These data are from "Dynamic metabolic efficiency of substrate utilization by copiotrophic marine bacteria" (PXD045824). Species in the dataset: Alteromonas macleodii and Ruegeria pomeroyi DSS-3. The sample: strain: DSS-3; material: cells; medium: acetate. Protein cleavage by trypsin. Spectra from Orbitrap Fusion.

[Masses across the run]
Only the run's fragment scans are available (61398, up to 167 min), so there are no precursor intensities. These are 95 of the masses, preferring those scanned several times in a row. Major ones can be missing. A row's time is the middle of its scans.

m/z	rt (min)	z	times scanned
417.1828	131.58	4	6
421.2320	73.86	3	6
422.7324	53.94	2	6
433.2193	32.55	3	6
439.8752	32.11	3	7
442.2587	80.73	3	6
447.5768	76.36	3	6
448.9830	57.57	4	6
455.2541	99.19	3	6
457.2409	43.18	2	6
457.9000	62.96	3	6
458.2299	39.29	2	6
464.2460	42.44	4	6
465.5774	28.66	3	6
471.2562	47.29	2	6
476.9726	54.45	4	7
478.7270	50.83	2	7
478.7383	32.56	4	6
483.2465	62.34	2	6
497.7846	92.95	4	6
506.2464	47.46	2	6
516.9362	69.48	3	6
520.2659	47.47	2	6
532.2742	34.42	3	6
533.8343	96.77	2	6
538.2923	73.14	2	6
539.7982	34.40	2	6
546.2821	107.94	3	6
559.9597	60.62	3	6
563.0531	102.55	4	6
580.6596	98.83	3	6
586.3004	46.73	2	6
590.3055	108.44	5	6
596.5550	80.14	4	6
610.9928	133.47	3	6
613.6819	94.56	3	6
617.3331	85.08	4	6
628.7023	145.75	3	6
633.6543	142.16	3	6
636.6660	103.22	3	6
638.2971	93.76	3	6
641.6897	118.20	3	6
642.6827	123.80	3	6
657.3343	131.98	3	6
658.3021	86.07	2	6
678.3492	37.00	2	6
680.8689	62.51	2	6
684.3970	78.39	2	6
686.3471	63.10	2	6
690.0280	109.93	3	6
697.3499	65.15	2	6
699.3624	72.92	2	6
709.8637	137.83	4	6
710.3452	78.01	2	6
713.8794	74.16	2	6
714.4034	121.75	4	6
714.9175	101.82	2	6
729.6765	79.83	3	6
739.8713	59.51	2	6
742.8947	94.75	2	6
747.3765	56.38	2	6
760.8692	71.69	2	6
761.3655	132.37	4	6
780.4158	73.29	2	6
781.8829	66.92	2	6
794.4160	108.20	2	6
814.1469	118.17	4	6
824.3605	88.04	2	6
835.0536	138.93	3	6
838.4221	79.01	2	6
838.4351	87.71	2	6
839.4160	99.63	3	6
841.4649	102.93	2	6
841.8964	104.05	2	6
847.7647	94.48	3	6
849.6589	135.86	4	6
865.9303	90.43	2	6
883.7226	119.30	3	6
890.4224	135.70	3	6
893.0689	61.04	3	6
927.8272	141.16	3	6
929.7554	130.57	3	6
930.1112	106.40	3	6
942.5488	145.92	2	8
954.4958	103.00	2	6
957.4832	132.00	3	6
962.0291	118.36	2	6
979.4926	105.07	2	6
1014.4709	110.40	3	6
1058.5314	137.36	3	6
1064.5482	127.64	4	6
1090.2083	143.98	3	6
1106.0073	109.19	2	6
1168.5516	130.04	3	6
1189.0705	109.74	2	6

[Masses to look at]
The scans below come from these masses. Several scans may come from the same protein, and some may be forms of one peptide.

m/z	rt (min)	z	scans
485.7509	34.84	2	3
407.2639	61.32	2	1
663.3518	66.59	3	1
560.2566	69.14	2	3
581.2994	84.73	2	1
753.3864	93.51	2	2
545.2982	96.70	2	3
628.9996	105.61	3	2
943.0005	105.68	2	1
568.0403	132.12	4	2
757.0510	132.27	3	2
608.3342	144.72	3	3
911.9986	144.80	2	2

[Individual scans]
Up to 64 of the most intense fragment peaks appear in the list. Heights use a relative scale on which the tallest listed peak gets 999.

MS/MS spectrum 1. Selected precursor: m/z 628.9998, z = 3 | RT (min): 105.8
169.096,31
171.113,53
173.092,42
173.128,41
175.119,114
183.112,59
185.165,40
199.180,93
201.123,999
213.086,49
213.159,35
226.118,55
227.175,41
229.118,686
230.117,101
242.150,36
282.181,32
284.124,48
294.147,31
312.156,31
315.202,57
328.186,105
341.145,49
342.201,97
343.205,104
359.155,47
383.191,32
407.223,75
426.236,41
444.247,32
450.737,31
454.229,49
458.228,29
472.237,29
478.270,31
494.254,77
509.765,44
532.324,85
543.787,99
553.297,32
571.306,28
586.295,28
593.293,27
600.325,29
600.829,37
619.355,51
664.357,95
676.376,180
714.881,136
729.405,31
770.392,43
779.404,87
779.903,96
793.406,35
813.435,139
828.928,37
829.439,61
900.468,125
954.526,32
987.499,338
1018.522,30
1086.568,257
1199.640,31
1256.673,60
Suggested sequence: DLVETAGIVSSHGSPLFR
ID confidence: secure
Other contenders: none found
Protein: Amidase family protein (SPO2583, Q5LQB0)
Peak labels: int. GI = 171.113 | int. TA = 173.092 | y1 = 175.119 | int. LV-CO = 185.165 | a2 = 201.123 | int. LV = 213.159 | b2 = 229.118 | int. AGI = 242.150 | b3 = 328.186 | int. LVE = 342.201 | int. ETAG = 359.155 | y7 2+ = 407.223 | y8 2+ = 450.737 | y9 2+ = 494.254 | y4 = 532.324 | y10 2+ = 543.787 | y11 2+ = 600.325 | y11 2+ 13C = 600.829 | y5 = 619.355 | y13 2+ = 664.357 | y6 = 676.376 | y14 2+ = 714.881 | y15-H2O 2+ = 770.392 | y15 2+ = 779.404 | y15 2+ 13C = 779.903 | y7 = 813.435 | y8 = 900.468 | y9 = 987.499 | y10 = 1086.568 | y12 = 1256.673

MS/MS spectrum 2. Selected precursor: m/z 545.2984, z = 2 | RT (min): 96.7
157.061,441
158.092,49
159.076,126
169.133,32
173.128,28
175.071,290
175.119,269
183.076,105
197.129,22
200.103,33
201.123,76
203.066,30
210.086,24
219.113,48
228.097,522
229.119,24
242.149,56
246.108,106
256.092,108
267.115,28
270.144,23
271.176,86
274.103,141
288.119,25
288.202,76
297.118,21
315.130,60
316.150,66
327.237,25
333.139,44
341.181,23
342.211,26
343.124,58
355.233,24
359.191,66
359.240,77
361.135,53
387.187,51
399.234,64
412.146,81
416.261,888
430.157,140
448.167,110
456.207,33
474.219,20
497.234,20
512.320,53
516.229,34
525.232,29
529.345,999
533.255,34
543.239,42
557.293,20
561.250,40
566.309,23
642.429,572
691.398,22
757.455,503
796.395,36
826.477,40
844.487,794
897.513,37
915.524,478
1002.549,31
Suggested sequence: SSASDILGALR
ID confidence: secure
Other contenders: none found
Protein: Amidase family protein (SPO2583, Q5LQB0)
Peak labels: b2-H2O = 157.061 | y1-NH3 = 158.092 | int. SA = 159.076 | b2 = 175.071 | y1 = 175.119 | int. DI-CO = 201.123 | int. SD = 203.066 | b3-H2O = 228.097 | int. DI = 229.119 | int. LGA = 242.149 | b3 = 246.108 | int. ASD-H2O = 256.092 | y2-NH3 = 271.176 | int. ASD = 274.103 | y2 = 288.202 | b4-H2O = 315.130 | int. SDI = 316.150 | b4 = 333.139 | y3-NH3 = 342.211 | int. ILGA = 355.233 | y3 = 359.240 | int. SASD = 361.135 | int. ASDI = 387.187 | y4-NH3 = 399.234 | y4 = 416.261 | b5-H2O = 430.157 | b5 = 448.167 | y5-NH3 = 512.320 | y5 = 529.345 | a6 = 533.255 | b6-H2O = 543.239 | b6 = 561.250 | y6 = 642.429 | y7 = 757.455 | y8-H2O = 826.477 | y8 = 844.487 | y9-H2O = 897.513 | y9 = 915.524 | y10 = 1002.549

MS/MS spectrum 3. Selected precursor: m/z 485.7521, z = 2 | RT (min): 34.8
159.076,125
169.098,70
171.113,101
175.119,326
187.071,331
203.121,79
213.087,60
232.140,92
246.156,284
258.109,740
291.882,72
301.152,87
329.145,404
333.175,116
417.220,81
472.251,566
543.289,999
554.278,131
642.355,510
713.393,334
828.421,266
Suggested sequence: AADAVAPEAR
ID confidence: secure
Other contenders: none found
Protein: Amidase family protein (SPO2583, Q5LQB0)
Peak labels: int. AD-CO = 159.076 | int. AP = 169.098 | int. AV = 171.113 | y1 = 175.119 | int. AD = 187.071 | y2 = 246.156 | b3 = 258.109 | a4 = 301.152 | b4 = 329.145 | y4 = 472.251 | y5 = 543.289 | y6 = 642.355 | y7 = 713.393 | y8 = 828.421

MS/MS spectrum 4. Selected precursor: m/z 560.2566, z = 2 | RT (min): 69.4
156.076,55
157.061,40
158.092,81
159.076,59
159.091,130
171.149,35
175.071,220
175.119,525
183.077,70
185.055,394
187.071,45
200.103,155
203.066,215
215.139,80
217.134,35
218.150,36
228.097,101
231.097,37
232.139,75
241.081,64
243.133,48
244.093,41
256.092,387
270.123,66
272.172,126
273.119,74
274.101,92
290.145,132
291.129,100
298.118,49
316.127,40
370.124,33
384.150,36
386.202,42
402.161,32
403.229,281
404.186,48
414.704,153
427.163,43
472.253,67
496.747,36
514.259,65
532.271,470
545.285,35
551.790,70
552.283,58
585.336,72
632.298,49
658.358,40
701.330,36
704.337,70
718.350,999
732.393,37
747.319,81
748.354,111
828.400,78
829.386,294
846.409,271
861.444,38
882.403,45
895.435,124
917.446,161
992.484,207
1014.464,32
Suggested sequence: DSAQWELDR
ID confidence: secure
Other contenders: none found
Protein: Amidase family protein (SPO2583, Q5LQB0)
Peak labels: y1-NH3 = 158.092 | int. SA = 159.076 | immonium W = 159.091 | a2 = 175.071 | y1 = 175.119 | b2-H2O = 185.055 | int. AQ = 200.103 | b2 = 203.066 | int. EL-CO = 215.139 | int. EL = 243.133 | b3-H2O = 256.092 | y2-NH3 = 273.119 | b3 = 274.101 | y2 = 290.145 | int. WE-H2O = 298.118 | int. WE = 316.127 | b4-H2O = 384.150 | y3-NH3 = 386.202 | b4 = 402.161 | y3 = 403.229 | y6-H2O 2+ = 414.704 | y4-H2O = 514.259 | y4 = 532.271 | y5-NH3 = 701.330 | y5 = 718.350 | y6-H2O = 828.400 | y6-NH3 = 829.386 | y6 = 846.409 | y7 = 917.446

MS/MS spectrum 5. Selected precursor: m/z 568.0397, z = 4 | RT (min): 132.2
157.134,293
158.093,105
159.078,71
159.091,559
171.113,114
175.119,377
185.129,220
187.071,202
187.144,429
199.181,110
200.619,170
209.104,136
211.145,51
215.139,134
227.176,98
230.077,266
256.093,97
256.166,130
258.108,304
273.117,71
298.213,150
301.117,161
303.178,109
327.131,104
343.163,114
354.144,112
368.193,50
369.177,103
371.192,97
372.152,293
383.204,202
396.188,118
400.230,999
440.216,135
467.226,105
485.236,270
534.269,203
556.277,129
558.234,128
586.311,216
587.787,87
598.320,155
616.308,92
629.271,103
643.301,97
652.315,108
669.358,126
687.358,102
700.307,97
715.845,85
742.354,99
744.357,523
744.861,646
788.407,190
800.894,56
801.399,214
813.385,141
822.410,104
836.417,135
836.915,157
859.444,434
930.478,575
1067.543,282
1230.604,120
Suggested sequence: GGDAALLALGEAYHAATTWPQR
ID confidence: secure
Other contenders: none found
Protein: Amidase family protein (SPO2583, Q5LQB0)
Peak labels: int. AL-CO = 157.134 | y1-NH3 = 158.093 | int. DA-CO = 159.078 | immonium W = 159.091 | int. LG = 171.113 | y1 = 175.119 | int. AL = 185.129 | int. DA = 187.071 | int. LL-CO = 199.181 | y3 2+ = 200.619 | int. HA = 209.104 | int. LL = 227.176 | b3 = 230.077 | int. AAL = 256.166 | int. DAA = 258.108 | a4 = 273.117 | int. ALL = 298.213 | b4 = 301.117 | y2 = 303.178 | b5-H2O = 354.144 | int. DAAL = 371.192 | b5 = 372.152 | y3-NH3 = 383.204 | y3 = 400.230 | b6-H2O = 467.226 | b6 = 485.236 | y9 2+ = 534.269 | y4 = 586.311 | b7 = 598.320 | b8 = 669.358 | y5 = 687.358 | y12 2+ = 715.845 | y13 2+ = 744.357 | y13 2+ 13C = 744.861 | y6 = 788.407 | y14 2+ = 800.894 | y15 2+ = 836.417 | y15 2+ 13C = 836.915 | y7 = 859.444 | y8 = 930.478 | y9 = 1067.543 | y10 = 1230.604

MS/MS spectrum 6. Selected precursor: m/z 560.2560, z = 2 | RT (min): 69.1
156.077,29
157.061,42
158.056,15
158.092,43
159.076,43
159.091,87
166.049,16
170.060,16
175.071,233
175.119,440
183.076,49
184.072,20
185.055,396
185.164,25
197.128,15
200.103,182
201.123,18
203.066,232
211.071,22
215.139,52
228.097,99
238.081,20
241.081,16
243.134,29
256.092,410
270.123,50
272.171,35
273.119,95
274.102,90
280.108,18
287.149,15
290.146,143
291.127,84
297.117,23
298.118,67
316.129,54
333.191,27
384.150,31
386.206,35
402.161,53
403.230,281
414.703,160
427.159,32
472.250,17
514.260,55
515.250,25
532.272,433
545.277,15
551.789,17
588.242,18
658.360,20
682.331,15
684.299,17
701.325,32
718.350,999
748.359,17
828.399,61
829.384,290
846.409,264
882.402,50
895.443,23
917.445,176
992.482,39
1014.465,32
The same precursor as scan 4 and at about the same time. Shared peaks include scan 4's b4, y1, y2, y3, y4, y5, y6 and y7.
Suggested sequence: DSAQWELDR
ID confidence: secure
Other contenders: none found
Protein: Amidase family protein (SPO2583, Q5LQB0)
Peak labels: y1-NH3 = 158.092 | int. SA = 159.076 | immonium W = 159.091 | a2 = 175.071 | y1 = 175.119 | b2-H2O = 185.055 | int. AQ = 200.103 | b2 = 203.066 | int. EL-CO = 215.139 | int. EL = 243.134 | b3-H2O = 256.092 | y2-NH3 = 273.119 | b3 = 274.102 | y2 = 290.146 | int. WE-H2O = 298.118 | int. WE = 316.129 | b4-H2O = 384.150 | y3-NH3 = 386.206 | b4 = 402.161 | y3 = 403.230 | y6-H2O 2+ = 414.703 | y4-H2O = 514.260 | y4-NH3 = 515.250 | y4 = 532.272 | b5 = 588.242 | y5-NH3 = 701.325 | y5 = 718.350 | y6-H2O = 828.399 | y6-NH3 = 829.384 | y6 = 846.409 | y7 = 917.445

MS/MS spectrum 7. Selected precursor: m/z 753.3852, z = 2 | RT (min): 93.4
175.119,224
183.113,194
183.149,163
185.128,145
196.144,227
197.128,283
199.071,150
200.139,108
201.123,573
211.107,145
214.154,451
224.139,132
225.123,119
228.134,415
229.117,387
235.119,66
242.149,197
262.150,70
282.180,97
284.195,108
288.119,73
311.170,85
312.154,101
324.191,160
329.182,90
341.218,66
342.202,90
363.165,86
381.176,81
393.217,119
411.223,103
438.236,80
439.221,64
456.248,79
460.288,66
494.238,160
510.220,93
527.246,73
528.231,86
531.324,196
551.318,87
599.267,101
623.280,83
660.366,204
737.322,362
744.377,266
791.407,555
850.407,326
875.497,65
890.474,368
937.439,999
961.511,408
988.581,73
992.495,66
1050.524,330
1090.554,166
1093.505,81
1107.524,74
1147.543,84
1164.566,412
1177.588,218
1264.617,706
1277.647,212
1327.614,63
Suggested sequence: QLSSEAVMEATLAR
ID confidence: secure
Other contenders: none found
Protein: Amidase family protein (SPO2583, Q5LQB0)
Peak labels: y1 = 175.119 | a2 = 214.154 | b2-H2O = 224.139 | b2-NH3 = 225.123 | b2 = 242.149 | int. SEA = 288.119 | b3-H2O = 311.170 | b3-NH3 = 312.154 | b3 = 329.182 | y4 = 460.288 | b5-H2O = 527.246 | b5-NH3 = 528.231 | y5 = 531.324 | b6-NH3 = 599.267 | y6 = 660.366 | parent-H2O 2+ = 744.377 | y7 = 791.407 | y8 = 890.474 | y9 = 961.511 | y10 = 1090.554 | y11 = 1177.588 | y12 = 1264.617

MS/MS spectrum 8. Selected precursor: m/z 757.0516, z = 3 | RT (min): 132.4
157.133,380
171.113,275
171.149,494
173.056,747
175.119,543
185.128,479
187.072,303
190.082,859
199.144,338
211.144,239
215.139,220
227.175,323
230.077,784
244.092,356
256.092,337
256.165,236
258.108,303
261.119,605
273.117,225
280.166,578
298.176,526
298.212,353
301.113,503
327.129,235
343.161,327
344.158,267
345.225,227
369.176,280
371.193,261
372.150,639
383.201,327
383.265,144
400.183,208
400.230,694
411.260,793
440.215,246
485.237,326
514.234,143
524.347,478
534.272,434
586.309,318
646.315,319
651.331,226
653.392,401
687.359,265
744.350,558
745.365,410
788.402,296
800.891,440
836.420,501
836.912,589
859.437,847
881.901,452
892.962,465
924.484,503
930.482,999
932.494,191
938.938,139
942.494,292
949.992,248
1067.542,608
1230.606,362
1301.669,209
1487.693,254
Same neutral mass as scan 5, in a different charge state and at about the same time. Recurring here: scan 5's y7, y8, y9, y9 2+, y10, y13 2+, y14 2+ and y15 2+.
Suggested sequence: GGDAALLALGEAYHAATTWPQR
ID confidence: secure
Other contenders: none found
Protein: Amidase family protein (SPO2583, Q5LQB0)
Peak labels: int. AL-CO = 157.133 | int. LG = 171.113 | int. GD = 173.056 | y1 = 175.119 | int. AL = 185.128 | int. DA = 187.072 | int. LL = 227.175 | b3 = 230.077 | int. GDA = 244.092 | int. AAL = 256.165 | int. DAA = 258.108 | a4 = 273.117 | int. ALL = 298.212 | b4 = 301.113 | a5 = 344.158 | int. DAAL = 371.193 | b5 = 372.150 | y3-NH3 = 383.201 | y3 = 400.230 | b6 = 485.237 | y9 2+ = 534.272 | y4 = 586.309 | y11 2+ = 651.331 | y5 = 687.359 | y13 2+ = 744.350 | y6 = 788.402 | y14 2+ = 800.891 | y15 2+ = 836.420 | y7 = 859.437 | y16 2+ = 892.962 | y8 = 930.482 | y9 = 1067.542 | y10 = 1230.606 | y13 = 1487.693

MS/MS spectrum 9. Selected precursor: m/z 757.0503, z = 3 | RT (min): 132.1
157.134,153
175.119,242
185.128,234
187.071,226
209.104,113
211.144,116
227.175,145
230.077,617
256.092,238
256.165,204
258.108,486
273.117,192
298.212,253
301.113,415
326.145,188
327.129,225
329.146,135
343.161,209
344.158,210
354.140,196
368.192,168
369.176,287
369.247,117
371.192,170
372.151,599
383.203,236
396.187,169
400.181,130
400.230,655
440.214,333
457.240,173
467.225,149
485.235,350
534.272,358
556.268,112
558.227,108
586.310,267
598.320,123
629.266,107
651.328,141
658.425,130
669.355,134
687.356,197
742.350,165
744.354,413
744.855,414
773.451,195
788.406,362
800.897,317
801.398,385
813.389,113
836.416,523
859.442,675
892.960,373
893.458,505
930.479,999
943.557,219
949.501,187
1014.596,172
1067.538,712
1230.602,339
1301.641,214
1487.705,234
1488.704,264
The same neutral mass as scan 5, in a different charge state and at about the same time. Recurring here: scan 5's y7, y8, y9, y9 2+, y10, y13 2+, y14 2+ and y15 2+.
Suggested sequence: GGDAALLALGEAYHAATTWPQR
ID confidence: secure
Other contenders: none found
Protein: Amidase family protein (SPO2583, Q5LQB0)
Peak labels: int. AL-CO = 157.134 | y1 = 175.119 | int. AL = 185.128 | int. HA = 209.104 | int. LL = 227.175 | b3 = 230.077 | int. AAL = 256.165 | a4 = 273.117 | int. ALL = 298.212 | b4 = 301.113 | a5 = 344.158 | b5-H2O = 354.140 | int. AALL = 369.247 | int. DAAL = 371.192 | b5 = 372.151 | y3-NH3 = 383.203 | y3 = 400.230 | a6 = 457.240 | b6-H2O = 467.225 | b6 = 485.235 | y9 2+ = 534.272 | y4 = 586.310 | b7 = 598.320 | y11 2+ = 651.328 | b8 = 669.355 | y5 = 687.356 | y13 2+ = 744.354 | y13 2+ 13C = 744.855 | y6 = 788.406 | y14 2+ = 800.897 | y14 2+ 13C = 801.398 | y15 2+ = 836.416 | y7 = 859.442 | y16 2+ = 892.960 | y16 2+ 13C = 893.458 | y8 = 930.479 | y17 2+ = 949.501 | y9 = 1067.538 | y10 = 1230.602 | y11 = 1301.641 | y13 = 1487.705 | y13 13C = 1488.704
Looks chimeric with: ADAAAAPISDNEMAGLDALLSVR, charge 3, m/z 757.71; its peaks: b2 = 187.071 | b3 = 258.108 | b4 = 329.146 | b5 = 400.181 | y6 = 658.425 | y7 = 773.451 | y9 = 943.557 | y10 = 1014.596

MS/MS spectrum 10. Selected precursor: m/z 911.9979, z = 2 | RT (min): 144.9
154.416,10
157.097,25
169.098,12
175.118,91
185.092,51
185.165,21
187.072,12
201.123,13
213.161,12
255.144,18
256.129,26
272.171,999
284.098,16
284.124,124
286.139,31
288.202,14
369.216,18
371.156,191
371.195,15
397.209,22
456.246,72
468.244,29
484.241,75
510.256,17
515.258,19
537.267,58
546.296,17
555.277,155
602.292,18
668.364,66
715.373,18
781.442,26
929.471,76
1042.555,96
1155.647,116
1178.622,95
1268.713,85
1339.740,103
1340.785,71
Suggested sequence: SPADIAILLDVISGADPR
ID confidence: secure
Other contenders: none found
Protein: Amidase family protein (SPO2583, Q5LQB0)
Peak labels: a2 = 157.097 | int. PA = 169.098 | y1 = 175.118 | b2 = 185.092 | int. VI-CO = 185.165 | int. AD = 187.072 | int. IS = 201.123 | int. VI = 213.161 | y2-NH3 = 255.144 | b3 = 256.129 | y2 = 272.171 | int. PAD = 284.124 | b4 = 371.156 | int. ADIA = 371.195 | int. PADI = 397.209 | a5 = 456.246 | int. PADIA = 468.244 | b5 = 484.241 | y5 = 515.258 | b6-H2O = 537.267 | b6 = 555.277 | y6 = 602.292 | b7 = 668.364 | y7 = 715.373 | b8 = 781.442 | y9 = 929.471 | y10 = 1042.555 | y11 = 1155.647 | y12 = 1268.713

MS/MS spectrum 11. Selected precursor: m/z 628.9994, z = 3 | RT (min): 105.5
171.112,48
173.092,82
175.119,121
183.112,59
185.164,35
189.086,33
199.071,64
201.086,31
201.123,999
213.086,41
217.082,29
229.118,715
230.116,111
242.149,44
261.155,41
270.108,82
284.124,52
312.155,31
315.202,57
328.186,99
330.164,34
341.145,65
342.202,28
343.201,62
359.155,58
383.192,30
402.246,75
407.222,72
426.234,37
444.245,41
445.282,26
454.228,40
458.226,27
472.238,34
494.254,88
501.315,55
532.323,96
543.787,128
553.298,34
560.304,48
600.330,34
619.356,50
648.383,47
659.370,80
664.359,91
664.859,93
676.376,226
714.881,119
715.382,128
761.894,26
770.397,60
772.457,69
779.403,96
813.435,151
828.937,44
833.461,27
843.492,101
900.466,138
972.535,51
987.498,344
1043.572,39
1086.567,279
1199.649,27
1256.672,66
The same precursor as scan 1 and at about the same time. The peaks in common include that scan's y9 2+, y10, y10 2+, y11 2+, y12, y13 2+, y14 2+ and y15 2+.
Suggested sequence: DLVETAGIVSSHGSPLFR
ID confidence: secure
Other contenders: none found
Protein: Amidase family protein (SPO2583, Q5LQB0)
Peak labels: int. GI = 171.112 | int. TA = 173.092 | y1 = 175.119 | a2 = 201.123 | b2 = 229.118 | int. AGI = 242.149 | int. VET-H2O = 312.155 | b3 = 328.186 | int. VET = 330.164 | int. LVE = 342.202 | int. ETAG = 359.155 | y7 2+ = 407.222 | y9 2+ = 494.254 | y4 = 532.323 | y10 2+ = 543.787 | y11 2+ = 600.330 | y5 = 619.356 | y13 2+ = 664.359 | y13 2+ 13C = 664.859 | y6 = 676.376 | y14 2+ = 714.881 | y14 2+ 13C = 715.382 | y15-H2O 2+ = 770.397 | y15 2+ = 779.403 | y7 = 813.435 | y16 2+ = 828.937 | y8 = 900.466 | y9 = 987.498 | y10 = 1086.567 | y11 = 1199.649 | y12 = 1256.672

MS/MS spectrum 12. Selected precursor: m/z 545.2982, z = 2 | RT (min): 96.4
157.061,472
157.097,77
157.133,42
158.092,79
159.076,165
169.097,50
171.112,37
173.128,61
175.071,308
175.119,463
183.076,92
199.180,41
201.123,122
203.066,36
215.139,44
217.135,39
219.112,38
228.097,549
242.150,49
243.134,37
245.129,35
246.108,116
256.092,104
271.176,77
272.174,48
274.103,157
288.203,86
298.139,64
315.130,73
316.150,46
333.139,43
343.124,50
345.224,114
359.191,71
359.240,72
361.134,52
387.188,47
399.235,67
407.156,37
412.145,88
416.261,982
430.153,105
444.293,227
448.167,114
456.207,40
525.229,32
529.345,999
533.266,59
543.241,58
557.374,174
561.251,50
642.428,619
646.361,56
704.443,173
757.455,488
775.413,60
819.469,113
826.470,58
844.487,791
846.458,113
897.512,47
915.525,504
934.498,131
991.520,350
Same precursor as scan 2 and at about the same time. Shared peaks include that scan's y2, y3, y4, y5, y6, y7, y8 and y9.
Suggested sequence: SSASDILGALR
ID confidence: secure
Other contenders: none found
Protein: Amidase family protein (SPO2583, Q5LQB0)
Peak labels: b2-H2O = 157.061 | y1-NH3 = 158.092 | int. SA = 159.076 | int. LG = 171.112 | b2 = 175.071 | y1 = 175.119 | int. SD = 203.066 | b3-H2O = 228.097 | int. LGA = 242.150 | b3 = 246.108 | int. ASD-H2O = 256.092 | y2-NH3 = 271.176 | int. ASD = 274.103 | y2 = 288.203 | int. SDI-H2O = 298.139 | b4-H2O = 315.130 | int. SDI = 316.150 | b4 = 333.139 | y3 = 359.240 | int. SASD = 361.134 | int. ASDI = 387.188 | y4-NH3 = 399.235 | y4 = 416.261 | b5-H2O = 430.153 | b5 = 448.167 | y5 = 529.345 | b6-H2O = 543.241 | b6 = 561.251 | y6 = 642.428 | y7 = 757.455 | y8-H2O = 826.470 | y8 = 844.487 | y9-H2O = 897.512 | y9 = 915.525
Looks chimeric with: VGDDFIVGLR, charge 2, m/z 545.80; its peaks: b2 = 157.097 | y3 = 345.224 | y4 = 444.293 | y5 = 557.374 | y6 = 704.443 | y7 = 819.469 | y8 = 934.498 | y9 = 991.520

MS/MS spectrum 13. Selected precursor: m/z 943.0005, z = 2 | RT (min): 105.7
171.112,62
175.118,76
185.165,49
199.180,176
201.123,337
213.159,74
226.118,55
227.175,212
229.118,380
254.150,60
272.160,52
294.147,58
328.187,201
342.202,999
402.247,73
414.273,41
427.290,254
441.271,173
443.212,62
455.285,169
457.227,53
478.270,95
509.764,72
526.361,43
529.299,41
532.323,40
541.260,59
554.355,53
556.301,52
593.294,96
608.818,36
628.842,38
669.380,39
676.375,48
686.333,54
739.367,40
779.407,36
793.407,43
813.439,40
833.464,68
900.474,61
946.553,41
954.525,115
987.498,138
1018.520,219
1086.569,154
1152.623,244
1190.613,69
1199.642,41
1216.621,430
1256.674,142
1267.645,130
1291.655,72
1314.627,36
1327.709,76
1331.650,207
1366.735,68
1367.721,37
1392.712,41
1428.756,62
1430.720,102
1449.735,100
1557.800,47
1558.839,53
The same neutral mass as scan 1, in a different charge state and at about the same time. Recurring here: scan 1's y4, y6, y7, y8, y9, y10, y12 and y15 2+.
Suggested sequence: DLVETAGIVSSHGSPLFR
ID confidence: probable
Other contenders: none found
Protein: Amidase family protein (SPO2583, Q5LQB0)
Peak labels: y1 = 175.118 | a2 = 201.123 | b2 = 229.118 | b3 = 328.187 | b4 = 457.227 | y4 = 532.323 | y12 2+ = 628.842 | y6 = 676.375 | b7 = 686.333 | y15 2+ = 779.407 | y7 = 813.439 | y8 = 900.474 | y9 = 987.498 | y10 = 1086.569 | y11 = 1199.642 | y12 = 1256.674 | y13 = 1327.709 | y14 = 1428.756 | y15 = 1557.800
Looks chimeric with: LLDIVDPTPQTVDALM[Oxidation]K, charge 2, m/z 943.00; its peaks: b2 = 227.175 | y2 = 294.147 | b3 = 342.202 | b4 = 455.285 | y4 = 478.270 | b5 = 554.355 | y5 = 593.294 | b6 = 669.380 | y7 = 793.407 | y9 = 1018.520 | y11 = 1216.621 | y12 = 1331.650 | y13 = 1430.720

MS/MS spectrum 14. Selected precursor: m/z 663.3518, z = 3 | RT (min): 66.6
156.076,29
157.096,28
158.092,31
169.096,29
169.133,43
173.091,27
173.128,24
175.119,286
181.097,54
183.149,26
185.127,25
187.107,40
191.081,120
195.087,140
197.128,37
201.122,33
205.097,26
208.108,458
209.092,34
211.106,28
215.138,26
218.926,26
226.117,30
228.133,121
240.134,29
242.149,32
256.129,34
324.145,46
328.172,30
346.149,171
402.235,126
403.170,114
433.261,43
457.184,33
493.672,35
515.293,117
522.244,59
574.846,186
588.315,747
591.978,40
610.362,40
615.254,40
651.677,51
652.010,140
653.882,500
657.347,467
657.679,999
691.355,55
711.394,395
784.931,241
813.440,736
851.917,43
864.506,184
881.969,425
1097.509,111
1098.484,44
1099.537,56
Suggested sequence: QPHGFDSAPVAPLRPAATR
ID confidence: secure
Other contenders: none found
Protein: Amidase family protein (SPO2583, Q5LQB0)
Peak labels: y1-NH3 = 158.092 | int. AP = 169.096 | int. PV-CO = 169.133 | int. AT = 173.091 | y1 = 175.119 | int. HG = 195.087 | int. PV = 197.128 | int. GF = 205.097 | b2-H2O = 208.108 | b2-NH3 = 209.092 | b2 = 226.117 | int. PAA = 240.134 | int. SAP = 256.129 | b3-NH3 = 346.149 | b4-NH3 = 403.170 | int. HGFD = 457.184 | y5 = 515.293 | y11 2+ = 574.846 | y17 3+ = 588.315 | y12 2+ = 610.362 | y13 2+ = 653.882 | parent-H2O 3+ = 657.347 | parent-NH3 3+ = 657.679 | y14 2+ = 711.394 | y15 2+ = 784.931 | y16 2+ = 813.440 | y8-NH3 = 864.506 | y17 2+ = 881.969

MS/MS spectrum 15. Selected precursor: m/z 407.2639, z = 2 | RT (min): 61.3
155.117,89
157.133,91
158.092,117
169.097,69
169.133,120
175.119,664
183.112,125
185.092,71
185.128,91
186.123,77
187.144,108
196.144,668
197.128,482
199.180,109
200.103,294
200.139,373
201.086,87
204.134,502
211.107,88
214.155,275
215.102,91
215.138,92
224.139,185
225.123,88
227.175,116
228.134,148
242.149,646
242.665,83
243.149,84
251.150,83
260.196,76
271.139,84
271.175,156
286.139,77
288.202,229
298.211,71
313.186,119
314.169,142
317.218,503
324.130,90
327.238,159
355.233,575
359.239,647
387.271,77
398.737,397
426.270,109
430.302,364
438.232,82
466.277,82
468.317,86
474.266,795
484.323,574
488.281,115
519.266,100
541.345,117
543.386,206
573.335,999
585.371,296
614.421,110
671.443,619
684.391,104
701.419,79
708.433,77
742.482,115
Suggested sequence: AAGAILIGK
ID confidence: secure
Other contenders: none found
Protein: Amidase family protein (SPO2583, Q5LQB0)
Peak labels: y2-H2O = 186.123 | b3 = 200.103 | y2 = 204.134 | b4 = 271.139 | y3 = 317.218 | y4 = 430.302 | y5 = 543.386 | y6 = 614.421 | y7 = 671.443 | y8 = 742.482

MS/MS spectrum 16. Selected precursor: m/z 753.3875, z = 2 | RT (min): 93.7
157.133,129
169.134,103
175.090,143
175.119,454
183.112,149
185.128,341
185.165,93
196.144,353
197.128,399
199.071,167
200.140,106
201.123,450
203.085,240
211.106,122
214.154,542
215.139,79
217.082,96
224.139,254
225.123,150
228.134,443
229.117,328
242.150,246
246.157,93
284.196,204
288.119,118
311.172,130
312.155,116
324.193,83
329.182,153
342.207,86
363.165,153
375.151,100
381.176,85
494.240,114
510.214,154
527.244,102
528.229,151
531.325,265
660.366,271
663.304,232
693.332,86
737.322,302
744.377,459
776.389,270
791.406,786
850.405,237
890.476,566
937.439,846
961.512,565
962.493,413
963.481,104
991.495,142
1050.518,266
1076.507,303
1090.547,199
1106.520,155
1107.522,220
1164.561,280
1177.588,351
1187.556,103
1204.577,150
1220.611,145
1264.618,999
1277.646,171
The same precursor as scan 7 and at about the same time. Shared peaks include scan 7's y5, y6, y7, y8, y9, y10, y11 and y12.
Suggested sequence: QLSSEAVMEATLAR
ID confidence: secure
Other contenders: none found
Protein: Amidase family protein (SPO2583, Q5LQB0)
Peak labels: int. LA-CO = 157.133 | y1 = 175.119 | int. LS-H2O = 183.112 | int. LA = 185.128 | int. TL-H2O = 197.128 | int. SE-H2O = 199.071 | int. LS = 201.123 | a2 = 214.154 | int. TL = 215.139 | int. SE = 217.082 | b2-H2O = 224.139 | b2-NH3 = 225.123 | b2 = 242.150 | y2 = 246.157 | int. SEA = 288.119 | b3-H2O = 311.172 | b3-NH3 = 312.155 | b3 = 329.182 | int. SSEA = 375.151 | b5-H2O = 527.244 | b5-NH3 = 528.229 | y5 = 531.325 | y6 = 660.366 | parent-H2O 2+ = 744.377 | y7 = 791.406 | y8 = 890.476 | y9 = 961.512 | y10 = 1090.547 | y11 = 1177.588 | y12 = 1264.618

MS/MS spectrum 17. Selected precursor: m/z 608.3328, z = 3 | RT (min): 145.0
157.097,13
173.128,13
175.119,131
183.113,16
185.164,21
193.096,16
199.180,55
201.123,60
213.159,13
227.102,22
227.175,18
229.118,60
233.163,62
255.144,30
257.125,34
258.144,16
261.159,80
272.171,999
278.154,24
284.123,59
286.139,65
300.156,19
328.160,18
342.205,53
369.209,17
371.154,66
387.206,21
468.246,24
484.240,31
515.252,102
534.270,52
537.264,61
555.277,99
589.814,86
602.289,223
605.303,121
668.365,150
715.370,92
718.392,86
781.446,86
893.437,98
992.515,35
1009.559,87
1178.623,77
The same neutral mass as scan 10, at another charge and at about the same time. The peaks in common include that scan's b6, b7, b8, y1, y2, y5, y6 and y7.
Suggested sequence: SPADIAILLDVISGADPR
ID confidence: secure
Other contenders: none found
Protein: Amidase family protein (SPO2583, Q5LQB0)
Peak labels: a2 = 157.097 | int. IS-CO = 173.128 | y1 = 175.119 | int. IS-H2O = 183.113 | int. VI-CO = 185.164 | int. IL-CO = 199.180 | int. IS = 201.123 | int. VI = 213.159 | int. IL = 227.175 | int. DI = 229.118 | y2-NH3 = 255.144 | int. ISG = 258.144 | y2 = 272.171 | int. PAD = 284.123 | int. ADI = 300.156 | int. LLD = 342.205 | b4 = 371.154 | int. PADIA = 468.246 | b5 = 484.240 | y5 = 515.252 | b6-H2O = 537.264 | b6 = 555.277 | y6 = 602.289 | b7 = 668.365 | y7 = 715.370 | b8 = 781.446 | b10 = 1009.559

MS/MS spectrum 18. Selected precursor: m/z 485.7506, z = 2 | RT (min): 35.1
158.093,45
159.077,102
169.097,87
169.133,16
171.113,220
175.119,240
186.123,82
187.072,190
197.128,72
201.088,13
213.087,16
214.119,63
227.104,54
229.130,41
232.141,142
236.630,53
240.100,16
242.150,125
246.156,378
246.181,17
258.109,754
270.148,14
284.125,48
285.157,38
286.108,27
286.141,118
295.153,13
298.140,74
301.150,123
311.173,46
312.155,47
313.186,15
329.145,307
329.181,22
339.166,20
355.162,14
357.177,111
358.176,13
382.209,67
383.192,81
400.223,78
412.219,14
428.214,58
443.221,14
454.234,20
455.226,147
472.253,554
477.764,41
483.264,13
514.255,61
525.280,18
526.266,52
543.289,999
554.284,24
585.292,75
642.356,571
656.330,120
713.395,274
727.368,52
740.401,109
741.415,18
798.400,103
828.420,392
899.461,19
The same precursor as scan 3 and at about the same time. The peaks in common include that scan's b4, y1, y2, y4, y5, y6, y7 and y8.
Suggested sequence: AADAVAPEAR
ID confidence: secure
Other contenders: none found
Protein: Amidase family protein (SPO2583, Q5LQB0)
Peak labels: y1-NH3 = 158.093 | int. AD-CO = 159.077 | int. AP = 169.097 | y1 = 175.119 | int. AD = 187.072 | int. EA = 201.088 | int. PE = 227.104 | y2-NH3 = 229.130 | b3-H2O = 240.100 | y2 = 246.156 | b3 = 258.109 | int. DAV = 286.141 | int. APE = 298.140 | a4 = 301.150 | b4 = 329.145 | int. ADAV = 357.177 | y3-NH3 = 358.176 | b5 = 428.214 | y4-NH3 = 455.226 | y4 = 472.253 | y5-H2O = 525.280 | y5-NH3 = 526.266 | y5 = 543.289 | y6 = 642.356 | y7 = 713.395 | y8 = 828.420 | y9 = 899.461
Looks chimeric with: VAAAAAAMHR, charge 2, m/z 484.76; its peaks: b2 = 171.113 | b3 = 242.150 | b4 = 313.186 | y3 = 443.221 | y4 = 514.255 | y5 = 585.292 | y6 = 656.330 | y7 = 727.368 | y8 = 798.400

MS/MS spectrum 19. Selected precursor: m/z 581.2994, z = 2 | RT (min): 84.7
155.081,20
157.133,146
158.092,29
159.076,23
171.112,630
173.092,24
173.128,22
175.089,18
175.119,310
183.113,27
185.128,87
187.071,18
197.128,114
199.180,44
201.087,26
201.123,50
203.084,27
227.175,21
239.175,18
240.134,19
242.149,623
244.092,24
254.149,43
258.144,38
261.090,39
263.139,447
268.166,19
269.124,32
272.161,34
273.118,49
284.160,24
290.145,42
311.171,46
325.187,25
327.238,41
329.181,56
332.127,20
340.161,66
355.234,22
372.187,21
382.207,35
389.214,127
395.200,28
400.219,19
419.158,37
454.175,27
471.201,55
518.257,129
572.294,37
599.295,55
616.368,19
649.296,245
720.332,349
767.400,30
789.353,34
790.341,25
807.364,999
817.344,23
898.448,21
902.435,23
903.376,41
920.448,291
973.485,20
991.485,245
Suggested sequence: GLALSAMEVDR
ID confidence: secure
Other contenders: none found
Protein: Amidase family protein (SPO2583, Q5LQB0)
Peak labels: int. LA-CO = 157.133 | y1-NH3 = 158.092 | int. SA = 159.076 | b2 = 171.112 | int. LS-CO = 173.128 | int. AM-CO = 175.089 | y1 = 175.119 | int. LS-H2O = 183.113 | int. LA = 185.128 | int. LS = 201.123 | int. AM = 203.084 | b3 = 242.149 | int. ALS-H2O = 254.149 | int. ME = 261.090 | int. ALS = 272.161 | y2-NH3 = 273.118 | y2 = 290.145 | a4 = 327.238 | int. AME = 332.127 | b4 = 355.234 | y3-NH3 = 372.187 | y3 = 389.214 | int. SAME = 419.158 | y4 = 518.257 | parent-H2O 2+ = 572.294 | y5 = 649.296 | y6 = 720.332 | y7-H2O = 789.353 | y7-NH3 = 790.341 | y7 = 807.364 | y8-H2O = 902.435 | y8 = 920.448 | y9 = 991.485

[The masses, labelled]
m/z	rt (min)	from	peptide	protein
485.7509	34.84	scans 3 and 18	AADAVAPEAR	Amidase family protein (Q5LQB0)
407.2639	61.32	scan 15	AAGAILIGK	Amidase family protein (Q5LQB0)
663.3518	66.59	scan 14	QPHGFDSAPVAPLRPAATR	Amidase family protein (Q5LQB0)
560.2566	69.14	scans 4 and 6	DSAQWELDR	Amidase family protein (Q5LQB0)
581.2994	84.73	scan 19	GLALSAMEVDR	Amidase family protein (Q5LQB0)
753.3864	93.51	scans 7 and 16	QLSSEAVMEATLAR	Amidase family protein (Q5LQB0)
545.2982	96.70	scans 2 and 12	SSASDILGALR	Amidase family protein (Q5LQB0)
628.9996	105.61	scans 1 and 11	DLVETAGIVSSHGSPLFR	Amidase family protein (Q5LQB0)
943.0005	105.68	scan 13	DLVETAGIVSSHGSPLFR	Amidase family protein (Q5LQB0)
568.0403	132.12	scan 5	GGDAALLALGEAYHAATTWPQR	Amidase family protein (Q5LQB0)
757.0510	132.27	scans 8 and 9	GGDAALLALGEAYHAATTWPQR	Amidase family protein (Q5LQB0)
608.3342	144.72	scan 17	SPADIAILLDVISGADPR	Amidase family protein (Q5LQB0)
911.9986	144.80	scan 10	SPADIAILLDVISGADPR	Amidase family protein (Q5LQB0)

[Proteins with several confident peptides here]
- Scans 1, 2, 3, 4, 5, 6, 7, 8, 9, 10, 11, 12, 13, 14, 15, 16, 17, 18 and 19: 10 peptides of Amidase family protein (SPO2583, Q5LQB0). These scans cover residues 6-16, 19-32, 58-67, 79-96, 112-120, 219-255, 333-352 and 442-463 of its 467 residues.